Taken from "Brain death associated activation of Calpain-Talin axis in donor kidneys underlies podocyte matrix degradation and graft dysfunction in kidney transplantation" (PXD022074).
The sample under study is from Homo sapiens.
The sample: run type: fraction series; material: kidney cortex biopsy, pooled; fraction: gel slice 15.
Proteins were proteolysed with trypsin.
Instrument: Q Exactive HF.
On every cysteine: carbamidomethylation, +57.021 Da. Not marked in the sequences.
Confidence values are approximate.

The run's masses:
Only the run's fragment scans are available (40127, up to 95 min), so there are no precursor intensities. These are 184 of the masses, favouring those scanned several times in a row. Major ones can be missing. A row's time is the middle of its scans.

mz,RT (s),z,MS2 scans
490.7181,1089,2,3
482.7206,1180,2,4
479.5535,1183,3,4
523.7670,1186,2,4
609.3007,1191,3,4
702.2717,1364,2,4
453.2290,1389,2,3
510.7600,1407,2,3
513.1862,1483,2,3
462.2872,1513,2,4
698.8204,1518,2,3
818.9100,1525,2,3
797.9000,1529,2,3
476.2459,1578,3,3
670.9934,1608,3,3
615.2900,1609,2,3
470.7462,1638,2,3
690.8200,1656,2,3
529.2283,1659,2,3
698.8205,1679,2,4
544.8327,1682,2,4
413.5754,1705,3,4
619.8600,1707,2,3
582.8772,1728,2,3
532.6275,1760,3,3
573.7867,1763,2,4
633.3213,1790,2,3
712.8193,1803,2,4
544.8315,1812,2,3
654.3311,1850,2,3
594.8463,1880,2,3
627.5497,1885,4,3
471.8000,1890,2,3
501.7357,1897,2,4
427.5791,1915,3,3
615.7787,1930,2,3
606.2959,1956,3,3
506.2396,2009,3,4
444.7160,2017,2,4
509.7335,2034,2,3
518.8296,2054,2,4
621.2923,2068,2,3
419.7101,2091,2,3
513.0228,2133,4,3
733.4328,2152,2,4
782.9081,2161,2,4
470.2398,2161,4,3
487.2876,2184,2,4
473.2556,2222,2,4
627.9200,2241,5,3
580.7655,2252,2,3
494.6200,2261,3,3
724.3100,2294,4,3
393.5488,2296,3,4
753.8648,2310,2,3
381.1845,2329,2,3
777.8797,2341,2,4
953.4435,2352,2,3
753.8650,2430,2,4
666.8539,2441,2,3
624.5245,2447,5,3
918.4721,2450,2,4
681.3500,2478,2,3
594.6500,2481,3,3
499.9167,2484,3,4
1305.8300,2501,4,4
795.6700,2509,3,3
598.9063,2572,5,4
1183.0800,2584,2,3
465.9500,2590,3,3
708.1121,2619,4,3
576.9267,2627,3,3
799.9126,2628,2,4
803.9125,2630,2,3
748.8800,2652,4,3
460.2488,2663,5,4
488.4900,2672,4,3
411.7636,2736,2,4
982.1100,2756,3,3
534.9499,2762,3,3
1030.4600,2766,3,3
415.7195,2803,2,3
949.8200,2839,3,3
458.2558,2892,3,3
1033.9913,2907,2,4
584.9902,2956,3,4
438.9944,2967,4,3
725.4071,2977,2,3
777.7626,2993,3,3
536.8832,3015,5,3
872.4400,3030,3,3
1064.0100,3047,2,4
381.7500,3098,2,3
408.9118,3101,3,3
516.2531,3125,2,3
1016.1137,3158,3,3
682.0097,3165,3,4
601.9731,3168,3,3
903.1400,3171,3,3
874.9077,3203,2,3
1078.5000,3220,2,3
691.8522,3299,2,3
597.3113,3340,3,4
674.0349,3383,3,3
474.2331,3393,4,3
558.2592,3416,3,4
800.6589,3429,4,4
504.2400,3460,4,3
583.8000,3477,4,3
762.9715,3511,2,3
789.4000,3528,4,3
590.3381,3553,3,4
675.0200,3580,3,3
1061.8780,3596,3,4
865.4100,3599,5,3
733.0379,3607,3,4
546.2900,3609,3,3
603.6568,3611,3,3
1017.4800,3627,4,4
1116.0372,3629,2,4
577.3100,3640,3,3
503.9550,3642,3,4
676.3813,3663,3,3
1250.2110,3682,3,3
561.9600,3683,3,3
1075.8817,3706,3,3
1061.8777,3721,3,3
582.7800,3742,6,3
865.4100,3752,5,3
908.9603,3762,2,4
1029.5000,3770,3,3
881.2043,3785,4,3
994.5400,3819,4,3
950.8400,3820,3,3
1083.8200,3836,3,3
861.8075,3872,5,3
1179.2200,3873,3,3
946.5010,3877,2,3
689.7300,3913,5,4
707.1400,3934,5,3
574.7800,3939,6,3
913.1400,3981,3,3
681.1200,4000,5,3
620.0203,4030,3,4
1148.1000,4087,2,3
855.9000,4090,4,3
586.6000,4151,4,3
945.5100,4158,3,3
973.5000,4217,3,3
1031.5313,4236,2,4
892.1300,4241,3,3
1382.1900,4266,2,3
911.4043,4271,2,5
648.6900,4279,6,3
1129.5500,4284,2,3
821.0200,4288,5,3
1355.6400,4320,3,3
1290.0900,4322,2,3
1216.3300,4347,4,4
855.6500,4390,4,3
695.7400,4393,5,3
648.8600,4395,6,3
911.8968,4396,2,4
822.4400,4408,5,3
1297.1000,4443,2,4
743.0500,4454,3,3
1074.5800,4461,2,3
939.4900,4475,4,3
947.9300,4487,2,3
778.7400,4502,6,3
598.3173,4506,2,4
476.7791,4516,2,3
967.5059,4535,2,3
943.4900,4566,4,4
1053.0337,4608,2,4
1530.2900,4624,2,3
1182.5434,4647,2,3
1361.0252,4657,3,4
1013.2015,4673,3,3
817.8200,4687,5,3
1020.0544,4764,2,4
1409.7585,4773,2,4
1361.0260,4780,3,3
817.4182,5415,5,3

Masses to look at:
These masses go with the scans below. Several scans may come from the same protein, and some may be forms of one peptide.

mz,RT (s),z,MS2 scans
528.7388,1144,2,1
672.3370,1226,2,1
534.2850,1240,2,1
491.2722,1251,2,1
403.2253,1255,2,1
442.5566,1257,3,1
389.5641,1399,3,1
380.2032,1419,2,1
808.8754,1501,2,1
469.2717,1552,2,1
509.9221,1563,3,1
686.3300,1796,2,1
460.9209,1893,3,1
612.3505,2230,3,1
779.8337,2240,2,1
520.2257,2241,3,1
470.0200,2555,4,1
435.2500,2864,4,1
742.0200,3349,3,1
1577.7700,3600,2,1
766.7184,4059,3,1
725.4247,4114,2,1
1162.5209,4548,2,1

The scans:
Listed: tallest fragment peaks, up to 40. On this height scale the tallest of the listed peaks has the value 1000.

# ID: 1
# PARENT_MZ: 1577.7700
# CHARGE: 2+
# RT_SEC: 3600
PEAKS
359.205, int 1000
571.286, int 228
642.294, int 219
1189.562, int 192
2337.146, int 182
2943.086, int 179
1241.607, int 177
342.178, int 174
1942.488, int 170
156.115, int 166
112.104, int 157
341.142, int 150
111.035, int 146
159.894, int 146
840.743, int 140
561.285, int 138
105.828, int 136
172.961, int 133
Fragment annotation: 359.205: y3 | 571.286: y5 | 1241.607: y11 | 342.178: y3-17
Best hit: TTASMVSVLPQDPTQPCVHFLTATPDPSR at M+1 - weak, 45%; else TTASMVSVLPQ(+0.98)DPTQPCVHFLTATPDPSR - very weak, 10%; else TTASMVSVLPQDPTQ(+0.98)PCVHFLTATPDPSR - very weak, 5%
A deamidated peptide is hard to tell from a heavier isotope of the unmodified one.

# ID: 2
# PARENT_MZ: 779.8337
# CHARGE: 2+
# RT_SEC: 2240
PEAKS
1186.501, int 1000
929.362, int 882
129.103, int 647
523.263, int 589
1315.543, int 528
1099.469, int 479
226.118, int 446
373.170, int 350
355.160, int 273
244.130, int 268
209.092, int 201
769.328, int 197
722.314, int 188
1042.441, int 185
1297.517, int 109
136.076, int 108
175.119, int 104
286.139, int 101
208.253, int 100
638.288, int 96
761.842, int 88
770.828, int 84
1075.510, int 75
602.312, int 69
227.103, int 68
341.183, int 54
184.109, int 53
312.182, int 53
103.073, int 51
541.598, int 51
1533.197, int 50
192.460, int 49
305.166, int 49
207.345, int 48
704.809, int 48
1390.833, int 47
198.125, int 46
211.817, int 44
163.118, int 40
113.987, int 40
Fragment annotation: 175.119: y1 | 523.263: y5 | 638.288: y6 | 769.328: y7 | 929.362: y8 | 1042.441: y9 | 1099.469: y10 | 1186.501: y11 | 1315.543: y12 | 722.314: y13^2+ | 244.130: b2 | 373.170: b3 | 305.166: y2-17 | 1297.517: y12-18 | 226.118: b2-18 | 227.103: b2-17 | 355.160: b3-18 | 770.828: precursor-18^2+
Best hit: DKESGICMDSGGFR - very strong, 99%

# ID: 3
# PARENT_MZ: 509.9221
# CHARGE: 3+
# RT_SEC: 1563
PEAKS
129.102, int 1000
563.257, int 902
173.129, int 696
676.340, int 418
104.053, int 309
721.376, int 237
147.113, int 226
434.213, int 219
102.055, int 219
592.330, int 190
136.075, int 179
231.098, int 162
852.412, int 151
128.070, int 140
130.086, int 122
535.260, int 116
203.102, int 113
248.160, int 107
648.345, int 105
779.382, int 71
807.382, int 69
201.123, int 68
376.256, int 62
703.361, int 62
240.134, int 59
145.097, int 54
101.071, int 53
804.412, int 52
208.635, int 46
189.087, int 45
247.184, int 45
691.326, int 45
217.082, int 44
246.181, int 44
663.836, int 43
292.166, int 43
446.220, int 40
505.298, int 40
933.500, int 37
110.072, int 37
Fragment annotation: 147.113: y1 | 248.160: y2 | 376.256: y3 | 505.298: y4 | 592.330: y5 | 721.376: y6 | 852.412: y7 | 434.213: b3 | 563.257: b4 | 676.340: b5 | 807.382: b6 | 691.326: b11^2+ | 129.102: y1-18 | 130.086: y1-17 | 703.361: y6-18 | 535.260: a4 | 648.345: a5 | 779.382: a6 | 189.087: internal-ES-28 | 217.082: internal-ES | 102.055: imm. E | 104.053: imm. M | 136.075: imm. Y
Best hit: RNYELMESEKTK - very strong, 99%

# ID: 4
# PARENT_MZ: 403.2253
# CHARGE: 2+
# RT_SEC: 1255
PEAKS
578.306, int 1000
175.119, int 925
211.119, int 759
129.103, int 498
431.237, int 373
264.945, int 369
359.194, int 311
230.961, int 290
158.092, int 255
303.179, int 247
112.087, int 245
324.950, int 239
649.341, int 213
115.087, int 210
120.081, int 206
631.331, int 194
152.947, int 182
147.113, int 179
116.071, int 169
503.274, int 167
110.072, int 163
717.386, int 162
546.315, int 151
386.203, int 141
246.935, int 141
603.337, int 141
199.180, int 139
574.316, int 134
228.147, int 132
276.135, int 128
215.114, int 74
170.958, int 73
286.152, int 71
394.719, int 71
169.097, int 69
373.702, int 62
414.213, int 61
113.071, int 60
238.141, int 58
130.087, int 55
Fragment annotation: 175.119: y1 | 303.179: y3 | 431.237: y4 | 578.306: y5 | 228.147: b2 | 503.274: b4 | 574.316: b5 | 631.331: b6 | 158.092: y1-17 | 215.114: y2-17 | 286.152: y3-17 | 414.213: y4-17 | 717.386: y6-17 | 359.194: y6-17^2+ | 211.119: b2-17 | 546.315: a5 | 603.337: a6 | 276.135: internal-FQ | 112.087: imm. R-17 | 120.081: imm. F
Best hit: ARFQAGR - very strong, 99%

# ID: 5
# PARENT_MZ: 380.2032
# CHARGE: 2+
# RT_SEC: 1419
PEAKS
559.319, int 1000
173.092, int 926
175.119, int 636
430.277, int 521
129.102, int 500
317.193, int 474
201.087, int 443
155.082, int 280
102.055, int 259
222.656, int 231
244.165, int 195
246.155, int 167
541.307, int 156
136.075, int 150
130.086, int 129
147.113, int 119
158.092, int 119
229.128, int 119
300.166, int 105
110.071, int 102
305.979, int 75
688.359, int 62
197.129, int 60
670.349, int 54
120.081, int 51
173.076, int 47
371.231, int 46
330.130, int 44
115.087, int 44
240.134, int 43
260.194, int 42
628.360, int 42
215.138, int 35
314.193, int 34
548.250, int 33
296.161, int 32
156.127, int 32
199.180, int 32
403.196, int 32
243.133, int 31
Fragment annotation: 175.119: y1 | 246.155: y2 | 317.193: y3 | 430.277: y4 | 559.319: y5 | 688.359: y6 | 201.087: b2 | 330.130: b3 | 158.092: y1-17 | 229.128: y2-17 | 300.166: y3-17 | 541.307: y5-18 | 670.349: y6-18 | 173.092: a2 | 215.138: internal-EL-28 | 243.133: internal-EL | 102.055: imm. E
Best hit: AEELAAR - very strong, 99%

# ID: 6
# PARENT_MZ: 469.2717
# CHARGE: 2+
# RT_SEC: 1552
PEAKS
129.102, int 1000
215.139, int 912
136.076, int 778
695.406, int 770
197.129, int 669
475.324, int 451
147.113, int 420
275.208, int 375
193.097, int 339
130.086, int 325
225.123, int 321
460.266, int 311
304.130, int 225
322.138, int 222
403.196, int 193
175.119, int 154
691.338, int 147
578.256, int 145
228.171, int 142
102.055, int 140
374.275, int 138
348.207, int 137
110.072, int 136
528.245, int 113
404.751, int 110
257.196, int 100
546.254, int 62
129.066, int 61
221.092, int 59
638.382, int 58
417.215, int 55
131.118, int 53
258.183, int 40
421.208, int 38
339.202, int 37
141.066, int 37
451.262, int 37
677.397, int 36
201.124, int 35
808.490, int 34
Fragment annotation: 147.113: y1 | 275.208: y2 | 374.275: y3 | 475.324: y4 | 638.382: y5 | 695.406: y6 | 348.207: y6^2+ | 808.490: y7 | 404.751: y7^2+ | 129.102: y1-18 | 130.086: y1-17 | 257.196: y2-18 | 258.183: y2-17 | 677.397: y6-18 | 339.202: y6-18^2+ | 225.123: b2-18 | 546.254: b5-18 | 102.055: a1 | 215.139: a2 | 460.266: precursor-18^2+ | 193.097: internal-GY-28 | 201.124: internal-TV | 221.092: internal-GY | 228.171: internal-VK | 304.130: internal-GYT-18 | 322.138: internal-GYT | 421.208: internal-GYTV | 136.076: imm. Y
Best hit: ELGYTVKK - very strong, 99%

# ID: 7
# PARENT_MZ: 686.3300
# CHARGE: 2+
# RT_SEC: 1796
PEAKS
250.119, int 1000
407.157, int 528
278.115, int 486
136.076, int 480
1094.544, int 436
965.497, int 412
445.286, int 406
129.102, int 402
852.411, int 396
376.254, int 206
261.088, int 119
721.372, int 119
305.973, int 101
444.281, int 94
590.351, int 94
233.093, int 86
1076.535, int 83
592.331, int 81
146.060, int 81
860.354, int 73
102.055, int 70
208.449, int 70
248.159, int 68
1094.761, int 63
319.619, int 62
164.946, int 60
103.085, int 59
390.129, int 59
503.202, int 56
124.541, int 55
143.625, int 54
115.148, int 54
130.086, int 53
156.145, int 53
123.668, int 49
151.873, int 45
Compared with scan 3, the neutral mass is about 156.10 Da lighter. Recurring here: scan 3's y2, y3, y5, y6 and y7. Shifted by that mass: that scan's b3 to 278.115 (b2 here), b4 to 407.157 (b3 here).
Fragment annotation: 248.159: y2 | 376.254: y3 | 592.331: y5 | 721.372: y6 | 852.411: y7 | 965.497: y8 | 1094.544: y9 | 278.115: b2 | 407.157: b3 | 129.102: y1-18 | 130.086: y1-17 | 1076.535: y9-18 | 261.088: b2-17 | 390.129: b3-17 | 250.119: a2 | 102.055: imm. E | 136.076: imm. Y
Best hit: NYELMESEKTK - very strong, 99%

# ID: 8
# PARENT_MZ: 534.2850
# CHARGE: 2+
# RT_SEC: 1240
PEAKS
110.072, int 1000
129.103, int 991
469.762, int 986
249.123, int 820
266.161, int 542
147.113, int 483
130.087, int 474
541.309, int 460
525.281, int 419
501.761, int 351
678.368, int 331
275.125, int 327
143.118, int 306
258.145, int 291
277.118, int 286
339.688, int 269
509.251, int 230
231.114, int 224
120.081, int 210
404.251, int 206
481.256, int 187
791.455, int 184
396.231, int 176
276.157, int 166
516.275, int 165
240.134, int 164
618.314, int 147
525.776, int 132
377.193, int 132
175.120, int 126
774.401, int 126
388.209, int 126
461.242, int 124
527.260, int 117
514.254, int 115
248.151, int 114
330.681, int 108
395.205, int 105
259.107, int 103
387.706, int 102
Fragment annotation: 147.113: y1 | 276.157: y2 | 404.251: y3 | 541.309: y4 | 678.368: y5 | 339.688: y5^2+ | 791.455: y6 | 396.231: y6^2+ | 469.762: y7^2+ | 277.118: b2 | 527.260: b4 | 129.103: y1-18 | 130.087: y1-17 | 258.145: y2-18 | 330.681: y5-18^2+ | 259.107: b2-18 | 509.251: b4-18 | 774.401: b6-18 | 387.706: b6-18^2+ | 249.123: a2 | 525.281: precursor-18^2+ | 525.776: precursor-17^2+ | 266.161: internal-HK | 275.125: internal-HH | 377.193: internal-HKE-18 | 388.209: internal-LHH | 395.205: internal-HKE | 110.072: imm. H | 120.081: imm. F
Best hit: EFLHHKEK - very strong, 99%

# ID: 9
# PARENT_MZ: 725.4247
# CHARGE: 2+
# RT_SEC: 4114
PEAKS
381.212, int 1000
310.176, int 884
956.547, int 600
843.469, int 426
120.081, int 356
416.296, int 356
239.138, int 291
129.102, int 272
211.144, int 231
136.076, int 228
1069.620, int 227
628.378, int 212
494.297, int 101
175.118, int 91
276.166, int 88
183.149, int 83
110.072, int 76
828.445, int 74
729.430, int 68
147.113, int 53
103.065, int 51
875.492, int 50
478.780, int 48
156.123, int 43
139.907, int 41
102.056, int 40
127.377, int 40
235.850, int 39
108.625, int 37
Fragment annotation: 147.113: y1 | 310.176: y2 | 381.212: y3 | 494.297: y4 | 956.547: b9 | 1069.620: b10 | 129.102: y1-18 | 102.056: imm. E | 136.076: imm. Y
Best hit: LASKKAVEELAYK - strong, 85%

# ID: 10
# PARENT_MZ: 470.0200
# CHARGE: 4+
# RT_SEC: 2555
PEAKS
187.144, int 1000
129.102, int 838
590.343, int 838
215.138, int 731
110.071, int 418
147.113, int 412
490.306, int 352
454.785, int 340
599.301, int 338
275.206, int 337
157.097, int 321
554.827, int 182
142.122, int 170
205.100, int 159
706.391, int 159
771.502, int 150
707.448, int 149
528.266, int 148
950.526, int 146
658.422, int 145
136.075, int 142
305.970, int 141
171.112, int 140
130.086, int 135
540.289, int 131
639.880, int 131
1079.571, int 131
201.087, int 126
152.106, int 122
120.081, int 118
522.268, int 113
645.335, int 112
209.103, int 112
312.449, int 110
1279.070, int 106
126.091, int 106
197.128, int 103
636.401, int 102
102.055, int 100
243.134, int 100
Fragment annotation: 147.113: y1 | 658.422: y6 | 771.502: y7 | 454.785: y8^2+ | 490.306: y9^2+ | 554.827: y10^2+ | 590.343: y11^2+ | 639.880: y12^2+ | 171.112: b1 | 528.266: b4 | 599.301: b5 | 129.102: y1-18 | 130.086: y1-17 | 102.055: imm. E | 110.071: imm. H
Best hit: (+42.01)-KLDEAVAEAHLGKLNVK - strong, 85%

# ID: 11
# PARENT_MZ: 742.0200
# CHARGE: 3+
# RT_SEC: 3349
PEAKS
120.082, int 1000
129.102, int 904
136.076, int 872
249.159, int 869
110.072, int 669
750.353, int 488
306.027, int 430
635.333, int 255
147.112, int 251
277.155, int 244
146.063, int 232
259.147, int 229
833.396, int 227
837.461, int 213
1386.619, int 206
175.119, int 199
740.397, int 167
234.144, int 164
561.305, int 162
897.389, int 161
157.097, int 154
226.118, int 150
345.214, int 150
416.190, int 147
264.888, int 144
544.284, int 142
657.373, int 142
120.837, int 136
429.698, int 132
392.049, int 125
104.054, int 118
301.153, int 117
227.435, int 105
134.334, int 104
Fragment annotation: 147.112: y1 | 234.144: y2 | 635.333: y7 | 750.353: y8 | 897.389: y9 | 1386.619: y13 | 277.155: b2 | 837.461: b7 | 129.102: y1-18 | 833.396: y9-64 | 259.147: b2-18 | 249.159: a2 | 104.054: imm. M | 120.082: imm. F | 136.076: imm. Y
Best hit: IYFGKDIPNMFM(+15.99)DSAGSVSK at M+1 - moderate, 75%; else IYFGKDIPN(+0.98)MFM(+15.99)DSAGSVSK - very weak, 5%; else IYFGKDIPNM(+15.99)FMDSAGSVSK at M+1 - very weak, 5%

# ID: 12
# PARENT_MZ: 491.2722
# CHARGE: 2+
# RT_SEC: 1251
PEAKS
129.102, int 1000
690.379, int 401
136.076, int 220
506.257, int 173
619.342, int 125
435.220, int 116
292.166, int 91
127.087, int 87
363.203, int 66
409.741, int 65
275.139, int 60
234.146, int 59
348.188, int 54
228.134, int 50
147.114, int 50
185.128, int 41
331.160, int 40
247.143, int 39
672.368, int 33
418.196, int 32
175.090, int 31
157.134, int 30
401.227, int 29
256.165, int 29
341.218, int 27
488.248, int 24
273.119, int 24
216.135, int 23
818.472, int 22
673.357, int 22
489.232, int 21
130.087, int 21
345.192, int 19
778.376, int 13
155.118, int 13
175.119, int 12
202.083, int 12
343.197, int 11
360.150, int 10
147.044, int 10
Fragment annotation: 147.114: y1 | 234.146: y2 | 348.188: y3 | 435.220: y4 | 506.257: y5 | 619.342: y6 | 690.379: y7 | 818.472: y8 | 409.741: y8^2+ | 292.166: b2 | 363.203: b3 | 129.102: y1-18 | 130.087: y1-17 | 216.135: y2-18 | 331.160: y3-17 | 418.196: y4-17 | 488.248: y5-18 | 489.232: y5-17 | 672.368: y7-18 | 673.357: y7-17 | 401.227: y8-17^2+ | 275.139: b2-17 | 345.192: b3-18 | 157.134: internal-AI-28 | 185.128: internal-AI | 202.083: internal-SN | 256.165: internal-AIA | 273.119: internal-ASN | 343.197: internal-AIAS | 360.150: internal-ASNS | 136.076: imm. Y
Best hit: YKAIASNSK - very strong, 99%

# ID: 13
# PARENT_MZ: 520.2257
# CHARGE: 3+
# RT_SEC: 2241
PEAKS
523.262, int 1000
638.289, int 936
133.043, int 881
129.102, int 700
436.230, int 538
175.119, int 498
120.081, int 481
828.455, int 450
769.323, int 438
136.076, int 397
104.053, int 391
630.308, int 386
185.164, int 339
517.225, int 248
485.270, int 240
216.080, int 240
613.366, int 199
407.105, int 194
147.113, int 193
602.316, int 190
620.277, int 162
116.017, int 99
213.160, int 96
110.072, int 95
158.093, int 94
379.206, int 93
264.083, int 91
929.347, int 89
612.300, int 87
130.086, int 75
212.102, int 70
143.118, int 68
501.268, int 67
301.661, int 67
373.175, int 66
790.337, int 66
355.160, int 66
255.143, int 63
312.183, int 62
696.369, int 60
The same neutral mass as scan 2, in a different charge state and at about the same time. Shared peaks include that scan's b3, y1, y5, y6 and y7.
Fragment annotation: 175.119: y1 | 379.206: y3 | 436.230: y4 | 523.262: y5 | 638.289: y6 | 769.323: y7 | 373.175: b3 | 517.225: b5 | 630.308: b6 | 790.337: b7 | 158.093: y1-17 | 620.277: y6-18 | 355.160: b3-18 | 612.300: b6-18 | 602.316: a6 | 407.105: internal-CMD | 104.053: imm. M | 120.081: imm. F | 133.043: imm. C(cam)
Best hit: DKESGICMDSGGFR - very strong, 99%

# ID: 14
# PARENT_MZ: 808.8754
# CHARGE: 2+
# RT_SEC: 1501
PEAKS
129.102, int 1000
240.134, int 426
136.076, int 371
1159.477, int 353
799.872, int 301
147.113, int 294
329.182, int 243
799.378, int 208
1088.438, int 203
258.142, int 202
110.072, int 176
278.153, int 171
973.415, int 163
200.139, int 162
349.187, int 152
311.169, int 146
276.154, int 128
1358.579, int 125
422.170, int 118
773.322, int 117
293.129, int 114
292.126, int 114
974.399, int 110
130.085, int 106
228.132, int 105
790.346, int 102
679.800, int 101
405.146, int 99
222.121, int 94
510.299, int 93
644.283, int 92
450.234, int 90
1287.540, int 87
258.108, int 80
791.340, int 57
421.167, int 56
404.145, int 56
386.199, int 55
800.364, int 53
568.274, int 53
Fragment annotation: 147.113: y1 | 278.153: y2 | 349.187: y3 | 450.234: y4 | 773.322: y6 | 973.415: y8 | 1088.438: y9 | 1159.477: y10 | 1287.540: y11 | 644.283: y11^2+ | 1358.579: y12 | 679.800: y12^2+ | 258.142: b2 | 329.182: b3 | 129.102: y1-18 | 130.085: y1-17 | 240.134: b2-18 | 311.169: b3-18 | 510.299: b5-18 | 799.378: precursor-18^2+ | 799.872: precursor-17^2+ | 200.139: internal-KA | 258.108: internal-ADA | 386.199: internal-AKAD | 136.076: imm. Y
Best hit: EKAKADAECYTAMK at M+1 - very strong, 99%

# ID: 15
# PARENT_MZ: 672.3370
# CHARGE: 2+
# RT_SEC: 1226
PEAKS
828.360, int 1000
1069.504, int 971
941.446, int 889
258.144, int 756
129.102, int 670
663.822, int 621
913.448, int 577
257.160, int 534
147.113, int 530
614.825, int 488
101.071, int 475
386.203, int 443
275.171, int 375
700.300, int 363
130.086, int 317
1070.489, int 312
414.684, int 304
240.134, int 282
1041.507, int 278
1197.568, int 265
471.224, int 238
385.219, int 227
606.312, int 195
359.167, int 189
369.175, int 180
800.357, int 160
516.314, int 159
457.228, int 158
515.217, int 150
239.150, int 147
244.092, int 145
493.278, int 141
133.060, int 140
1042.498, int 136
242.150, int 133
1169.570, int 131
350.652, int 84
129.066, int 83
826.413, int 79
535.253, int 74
Fragment annotation: 147.113: y1 | 275.171: y2 | 516.314: y4 | 493.278: y8^2+ | 614.825: y10^2+ | 244.092: b2 | 515.217: b4 | 700.300: b6 | 350.652: b6^2+ | 828.360: b7 | 414.684: b7^2+ | 941.446: b8 | 471.224: b8^2+ | 1069.504: b9 | 535.253: b9^2+ | 1197.568: b10 | 129.102: y1-18 | 130.086: y1-17 | 257.160: y2-18 | 258.144: y2-17 | 385.219: y3-18 | 386.203: y3-17 | 606.312: y10-17^2+ | 913.448: a8 | 1041.507: a9 | 1169.570: a10 | 663.822: precursor-17^2+ | 242.150: internal-QL | 101.071: imm. Q
Best hit: DQDRGQQLQQK - very strong, 99%

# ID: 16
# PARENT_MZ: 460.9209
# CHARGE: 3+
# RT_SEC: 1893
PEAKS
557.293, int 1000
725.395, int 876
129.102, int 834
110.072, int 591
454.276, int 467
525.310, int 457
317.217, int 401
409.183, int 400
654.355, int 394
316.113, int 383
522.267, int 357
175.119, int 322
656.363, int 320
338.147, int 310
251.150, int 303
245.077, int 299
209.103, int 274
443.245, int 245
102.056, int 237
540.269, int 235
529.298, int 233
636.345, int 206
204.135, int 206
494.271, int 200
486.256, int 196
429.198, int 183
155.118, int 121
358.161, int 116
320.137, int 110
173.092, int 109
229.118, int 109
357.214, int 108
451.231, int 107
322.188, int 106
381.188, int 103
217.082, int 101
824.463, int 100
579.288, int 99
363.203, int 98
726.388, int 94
Fragment annotation: 204.135: y2 | 317.217: y3 | 454.276: y4 | 525.310: y5 | 654.355: y6 | 725.395: y7 | 363.203: y7^2+ | 824.463: y8 | 357.214: b3 | 486.256: b4 | 557.293: b5 | 656.363: b6 | 129.102: y1-18 | 636.345: y6-18 | 540.269: b5-17 | 529.298: a5 | 209.103: internal-AH | 217.082: internal-DE-28 | 229.118: internal-LD | 245.077: internal-DE | 251.150: internal-HL | 316.113: internal-DEA | 320.137: internal-EAH-18 | 322.188: internal-AHL | 338.147: internal-EAH | 358.161: internal-LDE | 409.183: internal-AEAH | 429.198: internal-LDEA | 451.231: internal-EAHL | 102.056: imm. E | 110.072: imm. H
Best hit: KLDEAVAEAHLGK - very strong, 99%

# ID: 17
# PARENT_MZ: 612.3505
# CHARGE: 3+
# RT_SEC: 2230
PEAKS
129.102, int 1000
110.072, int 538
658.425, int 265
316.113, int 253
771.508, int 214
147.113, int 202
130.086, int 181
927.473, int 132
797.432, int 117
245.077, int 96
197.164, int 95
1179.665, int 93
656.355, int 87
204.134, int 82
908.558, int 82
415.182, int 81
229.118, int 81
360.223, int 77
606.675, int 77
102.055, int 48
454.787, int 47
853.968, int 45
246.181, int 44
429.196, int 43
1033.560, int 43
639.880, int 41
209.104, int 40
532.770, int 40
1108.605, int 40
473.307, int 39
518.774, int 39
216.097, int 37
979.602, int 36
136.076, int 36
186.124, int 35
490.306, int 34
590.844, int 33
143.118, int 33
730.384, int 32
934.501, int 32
Against scan 10, the neutral mass is about 42.02 Da lighter. Recurring here: that scan's y1, y6, y7, y8^2+, y9^2+ and y12^2+.
Fragment annotation: 147.113: y1 | 246.181: y2 | 360.223: y3 | 473.307: y4 | 658.425: y6 | 771.508: y7 | 908.558: y8 | 454.787: y8^2+ | 979.602: y9 | 490.306: y9^2+ | 639.880: y12^2+ | 797.432: y15^2+ | 853.968: y16^2+ | 656.355: b6 | 927.473: b9 | 532.770: b10^2+ | 129.102: y1-18 | 130.086: y1-17 | 606.675: precursor-17^3+ | 186.124: internal-GK | 209.104: internal-AH | 229.118: internal-LD | 245.077: internal-DE | 316.113: internal-DEA | 415.182: internal-DEAV | 429.196: internal-LDEA | 102.055: imm. E | 110.072: imm. H
Best hit: KLDEAVAEAHLGKLNVK - very strong, 99%

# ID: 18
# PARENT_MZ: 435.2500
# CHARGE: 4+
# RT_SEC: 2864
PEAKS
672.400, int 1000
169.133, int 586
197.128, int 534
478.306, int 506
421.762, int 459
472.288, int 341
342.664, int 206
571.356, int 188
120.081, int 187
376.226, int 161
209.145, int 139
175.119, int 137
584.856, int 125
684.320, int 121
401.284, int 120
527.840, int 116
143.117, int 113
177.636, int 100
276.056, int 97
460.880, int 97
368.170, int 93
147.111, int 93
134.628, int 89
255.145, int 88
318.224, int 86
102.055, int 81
Fragment annotation: 175.119: y1 | 401.284: y3 | 421.762: y7^2+ | 478.306: y8^2+ | 527.840: y9^2+ | 584.856: y10^2+ | 684.320: b5 | 342.664: b5^2+ | 102.055: imm. E | 120.081: imm. F
Best hit: FRHENVIGIRDILR - strong, 90%

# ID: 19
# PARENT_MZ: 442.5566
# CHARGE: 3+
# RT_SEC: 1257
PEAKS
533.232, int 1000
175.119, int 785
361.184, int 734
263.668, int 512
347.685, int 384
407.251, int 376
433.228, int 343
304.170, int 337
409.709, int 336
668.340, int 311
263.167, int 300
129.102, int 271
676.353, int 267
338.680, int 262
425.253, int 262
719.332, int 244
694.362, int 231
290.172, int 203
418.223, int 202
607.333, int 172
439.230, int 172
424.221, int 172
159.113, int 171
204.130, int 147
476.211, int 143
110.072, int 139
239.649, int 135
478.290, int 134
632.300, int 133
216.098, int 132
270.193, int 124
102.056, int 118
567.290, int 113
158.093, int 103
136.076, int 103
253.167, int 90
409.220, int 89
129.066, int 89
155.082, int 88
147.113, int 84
Fragment annotation: 175.119: y1 | 361.184: y3 | 476.211: y4 | 533.232: y5 | 632.300: y6 | 719.332: y7 | 270.193: b2 | 407.251: b3 | 204.130: b3^2+ | 478.290: b4 | 239.649: b4^2+ | 607.333: b5 | 304.170: b5^2+ | 694.362: b6 | 347.685: b6^2+ | 158.093: y1-17 | 253.167: b2-17 | 676.353: b6-18 | 338.680: b6-18^2+ | 102.056: imm. E | 110.072: imm. H
Best hit: LRHAESVGDGER - very strong, 99%

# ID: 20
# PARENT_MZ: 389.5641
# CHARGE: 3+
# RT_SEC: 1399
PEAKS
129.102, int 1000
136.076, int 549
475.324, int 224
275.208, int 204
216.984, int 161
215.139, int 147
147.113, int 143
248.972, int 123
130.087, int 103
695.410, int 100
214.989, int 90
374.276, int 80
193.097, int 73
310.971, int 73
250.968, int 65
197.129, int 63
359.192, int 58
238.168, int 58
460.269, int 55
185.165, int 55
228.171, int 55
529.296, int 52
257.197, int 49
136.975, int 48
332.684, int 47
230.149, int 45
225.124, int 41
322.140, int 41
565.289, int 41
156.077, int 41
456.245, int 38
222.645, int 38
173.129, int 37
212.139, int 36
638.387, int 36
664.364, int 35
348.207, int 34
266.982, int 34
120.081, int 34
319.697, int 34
Compared with scan 6, this peptide measures about 229.14 Da heavier. Shared peaks include scan 6's y1, y2, y3, y4, y5, y6 and y6^2+.
Fragment annotation: 147.113: y1 | 275.208: y2 | 374.276: y3 | 475.324: y4 | 238.168: y4^2+ | 638.387: y5 | 319.697: y5^2+ | 695.410: y6 | 348.207: y6^2+ | 230.149: b2 | 359.192: b3 | 529.296: b5 | 129.102: y1-18 | 130.087: y1-17 | 257.197: y2-18 | 460.269: y8-18^2+ | 212.139: b2-18 | 228.171: internal-VK | 322.140: internal-GYT | 136.076: imm. Y
Best hit: TKELGYTVKK - very strong, 99%

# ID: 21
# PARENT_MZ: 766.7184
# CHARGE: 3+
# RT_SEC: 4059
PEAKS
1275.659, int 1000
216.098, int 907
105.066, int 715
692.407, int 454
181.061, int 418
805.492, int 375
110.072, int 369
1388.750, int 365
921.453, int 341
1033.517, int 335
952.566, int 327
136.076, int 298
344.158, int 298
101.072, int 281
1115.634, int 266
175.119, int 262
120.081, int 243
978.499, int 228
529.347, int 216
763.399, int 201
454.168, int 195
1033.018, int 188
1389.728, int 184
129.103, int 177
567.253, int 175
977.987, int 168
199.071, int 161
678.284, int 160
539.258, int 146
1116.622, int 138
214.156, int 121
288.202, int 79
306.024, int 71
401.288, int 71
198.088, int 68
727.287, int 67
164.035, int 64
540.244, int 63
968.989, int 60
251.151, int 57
Fragment annotation: 175.119: y1 | 288.202: y2 | 401.288: y3 | 529.347: y4 | 692.407: y5 | 805.492: y6 | 952.566: y7 | 1115.634: y8 | 1275.659: y9 | 1388.750: y10 | 763.399: y11^2+ | 921.453: y14^2+ | 977.987: y15^2+ | 216.098: b2 | 344.158: b3 | 968.989: y15-18^2+ | 1033.018: y16-18^2+ | 1033.517: y16-17^2+ | 198.088: b2-18 | 199.071: b2-17 | 251.151: internal-HI | 454.168: internal-SNDH | 101.072: imm. Q | 110.072: imm. H | 120.081: imm. F | 136.076: imm. Y
Best hit: SQQLSNDHICYFLYQILR - very strong, 99%

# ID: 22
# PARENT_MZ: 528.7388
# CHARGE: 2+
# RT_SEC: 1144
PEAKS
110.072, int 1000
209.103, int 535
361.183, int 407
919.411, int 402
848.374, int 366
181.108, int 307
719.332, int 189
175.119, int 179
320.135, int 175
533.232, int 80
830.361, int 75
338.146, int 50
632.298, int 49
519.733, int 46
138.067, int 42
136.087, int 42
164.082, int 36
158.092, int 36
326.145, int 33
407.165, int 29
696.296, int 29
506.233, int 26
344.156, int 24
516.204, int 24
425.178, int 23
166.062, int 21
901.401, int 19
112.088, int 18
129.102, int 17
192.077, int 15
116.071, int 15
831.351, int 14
Against scan 19, the neutral mass is about 269.18 Da lighter. Recurring here: that scan's y1, y3, y5, y6 and y7. Moved by the same mass: scan 19's b4 to 209.103 (b2 here), b5 to 338.146 (b3 here), b6 to 425.178 (b4 here).
Fragment annotation: 175.119: y1 | 361.183: y3 | 533.232: y5 | 632.298: y6 | 719.332: y7 | 848.374: y8 | 919.411: y9 | 209.103: b2 | 338.146: b3 | 425.178: b4 | 696.296: b7 | 158.092: y1-17 | 344.156: y3-17 | 516.204: y5-17 | 830.361: y8-18 | 831.351: y8-17 | 901.401: y9-18 | 320.135: b3-18 | 407.165: b4-18 | 506.233: b5-18 | 181.108: a2 | 519.733: precursor-18^2+ | 110.072: imm. H | 112.088: imm. R-17
Best hit: HAESVGDGER - very strong, 99%

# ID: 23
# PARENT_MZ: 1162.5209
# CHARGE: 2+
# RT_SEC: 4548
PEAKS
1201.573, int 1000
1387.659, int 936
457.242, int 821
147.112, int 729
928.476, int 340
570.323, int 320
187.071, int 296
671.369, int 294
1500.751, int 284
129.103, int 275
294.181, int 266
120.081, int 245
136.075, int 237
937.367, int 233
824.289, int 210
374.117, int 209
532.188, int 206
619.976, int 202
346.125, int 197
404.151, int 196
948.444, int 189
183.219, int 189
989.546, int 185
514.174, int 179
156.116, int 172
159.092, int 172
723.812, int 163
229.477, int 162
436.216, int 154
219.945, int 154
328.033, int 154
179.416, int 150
Fragment annotation: 147.112: y1 | 294.181: y2 | 457.242: y3 | 570.323: y4 | 671.369: y5 | 928.476: y7 | 1201.573: y9 | 1387.659: y10 | 1500.751: y11 | 187.071: b2 | 532.188: b5 | 824.289: b7 | 937.367: b8 | 129.103: y1-18 | 514.174: b5-18 | 346.125: internal-ETD | 374.117: internal-DEE | 120.081: imm. F | 136.075: imm. Y | 159.092: imm. W
Best hit: GETDEEYLWCIEQTLYFK - very strong, 99%

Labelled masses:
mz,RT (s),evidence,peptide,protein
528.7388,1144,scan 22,HAESVGDGER,LRPAP1
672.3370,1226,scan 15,DQDRGQQLQQK,SCRN2
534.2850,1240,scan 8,EFLHHKEK,LRPAP1
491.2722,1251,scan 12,YKAIASNSK,ERLIN2
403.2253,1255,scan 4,ARFQAGR,SCRN2
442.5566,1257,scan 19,LRHAESVGDGER,LRPAP1
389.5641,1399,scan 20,TKELGYTVKK,LRPAP1
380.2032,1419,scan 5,AEELAAR,UBXN1
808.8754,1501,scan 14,EKAKADAECYTAMK at M+1,ERLIN2
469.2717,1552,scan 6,ELGYTVKK,LRPAP1
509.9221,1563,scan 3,RNYELMESEKTK,ERLIN2
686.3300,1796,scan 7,NYELMESEKTK,ERLIN2
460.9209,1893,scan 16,KLDEAVAEAHLGK,AHCY
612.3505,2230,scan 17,KLDEAVAEAHLGKLNVK,AHCY
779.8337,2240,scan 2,DKESGICMDSGGFR,SCRN2
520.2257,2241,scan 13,DKESGICMDSGGFR,SCRN2
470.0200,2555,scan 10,(+42.01)-KLDEAVAEAHLGKLNVK,AHCY
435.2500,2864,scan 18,FRHENVIGIRDILR,MAPK3
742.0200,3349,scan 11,IYFGKDIPNMFM(+15.99)DSAGSVSK at M+1 (modification uncertain),ERLIN2
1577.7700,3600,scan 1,TTASMVSVLPQDPTQPCVHFLTATPDPSR at M+1 (only a guess),"SCRN2, if the peptide is right"
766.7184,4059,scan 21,SQQLSNDHICYFLYQILR,MAPK3
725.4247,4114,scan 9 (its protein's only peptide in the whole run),LASKKAVEELAYK,BUD13 (rests on one peptide)
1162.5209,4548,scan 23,GETDEEYLWCIEQTLYFK,AHCY

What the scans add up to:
- Scans 2, 4, 13 and 15: 3 peptides of Secernin-2 (SCRN2, Q96FV2). These scans cover residues 244-250, 271-284 and 372-382 of its 425 residues. Scan 1 may belong here too.
- Scans 3, 7, 11, 12 and 14: 5 peptides of Erlin-2 (ERLIN2, O94905). These scans cover residues 181-192, 254-267 and 286-314 of its 339 residues.
- Scans 6, 8, 19, 20 and 22: 5 peptides of Alpha-2-macroglobulin receptor-associated protein (LRPAP1, P30533). These scans cover residues 175-182, 305-316 and 331-340 of its 357 residues.
- Scans 10, 16, 17 and 23: 3 peptides of Adenosylhomocysteinase (AHCY, P23526). These scans cover residues 104-121 and 389-405 of its 432 residues.
- Scans 18 and 21: 2 peptides of Mitogen-activated protein kinase 3 (MAPK3, P27361). These scans cover residues 95-108 and 135-152 of its 379 residues.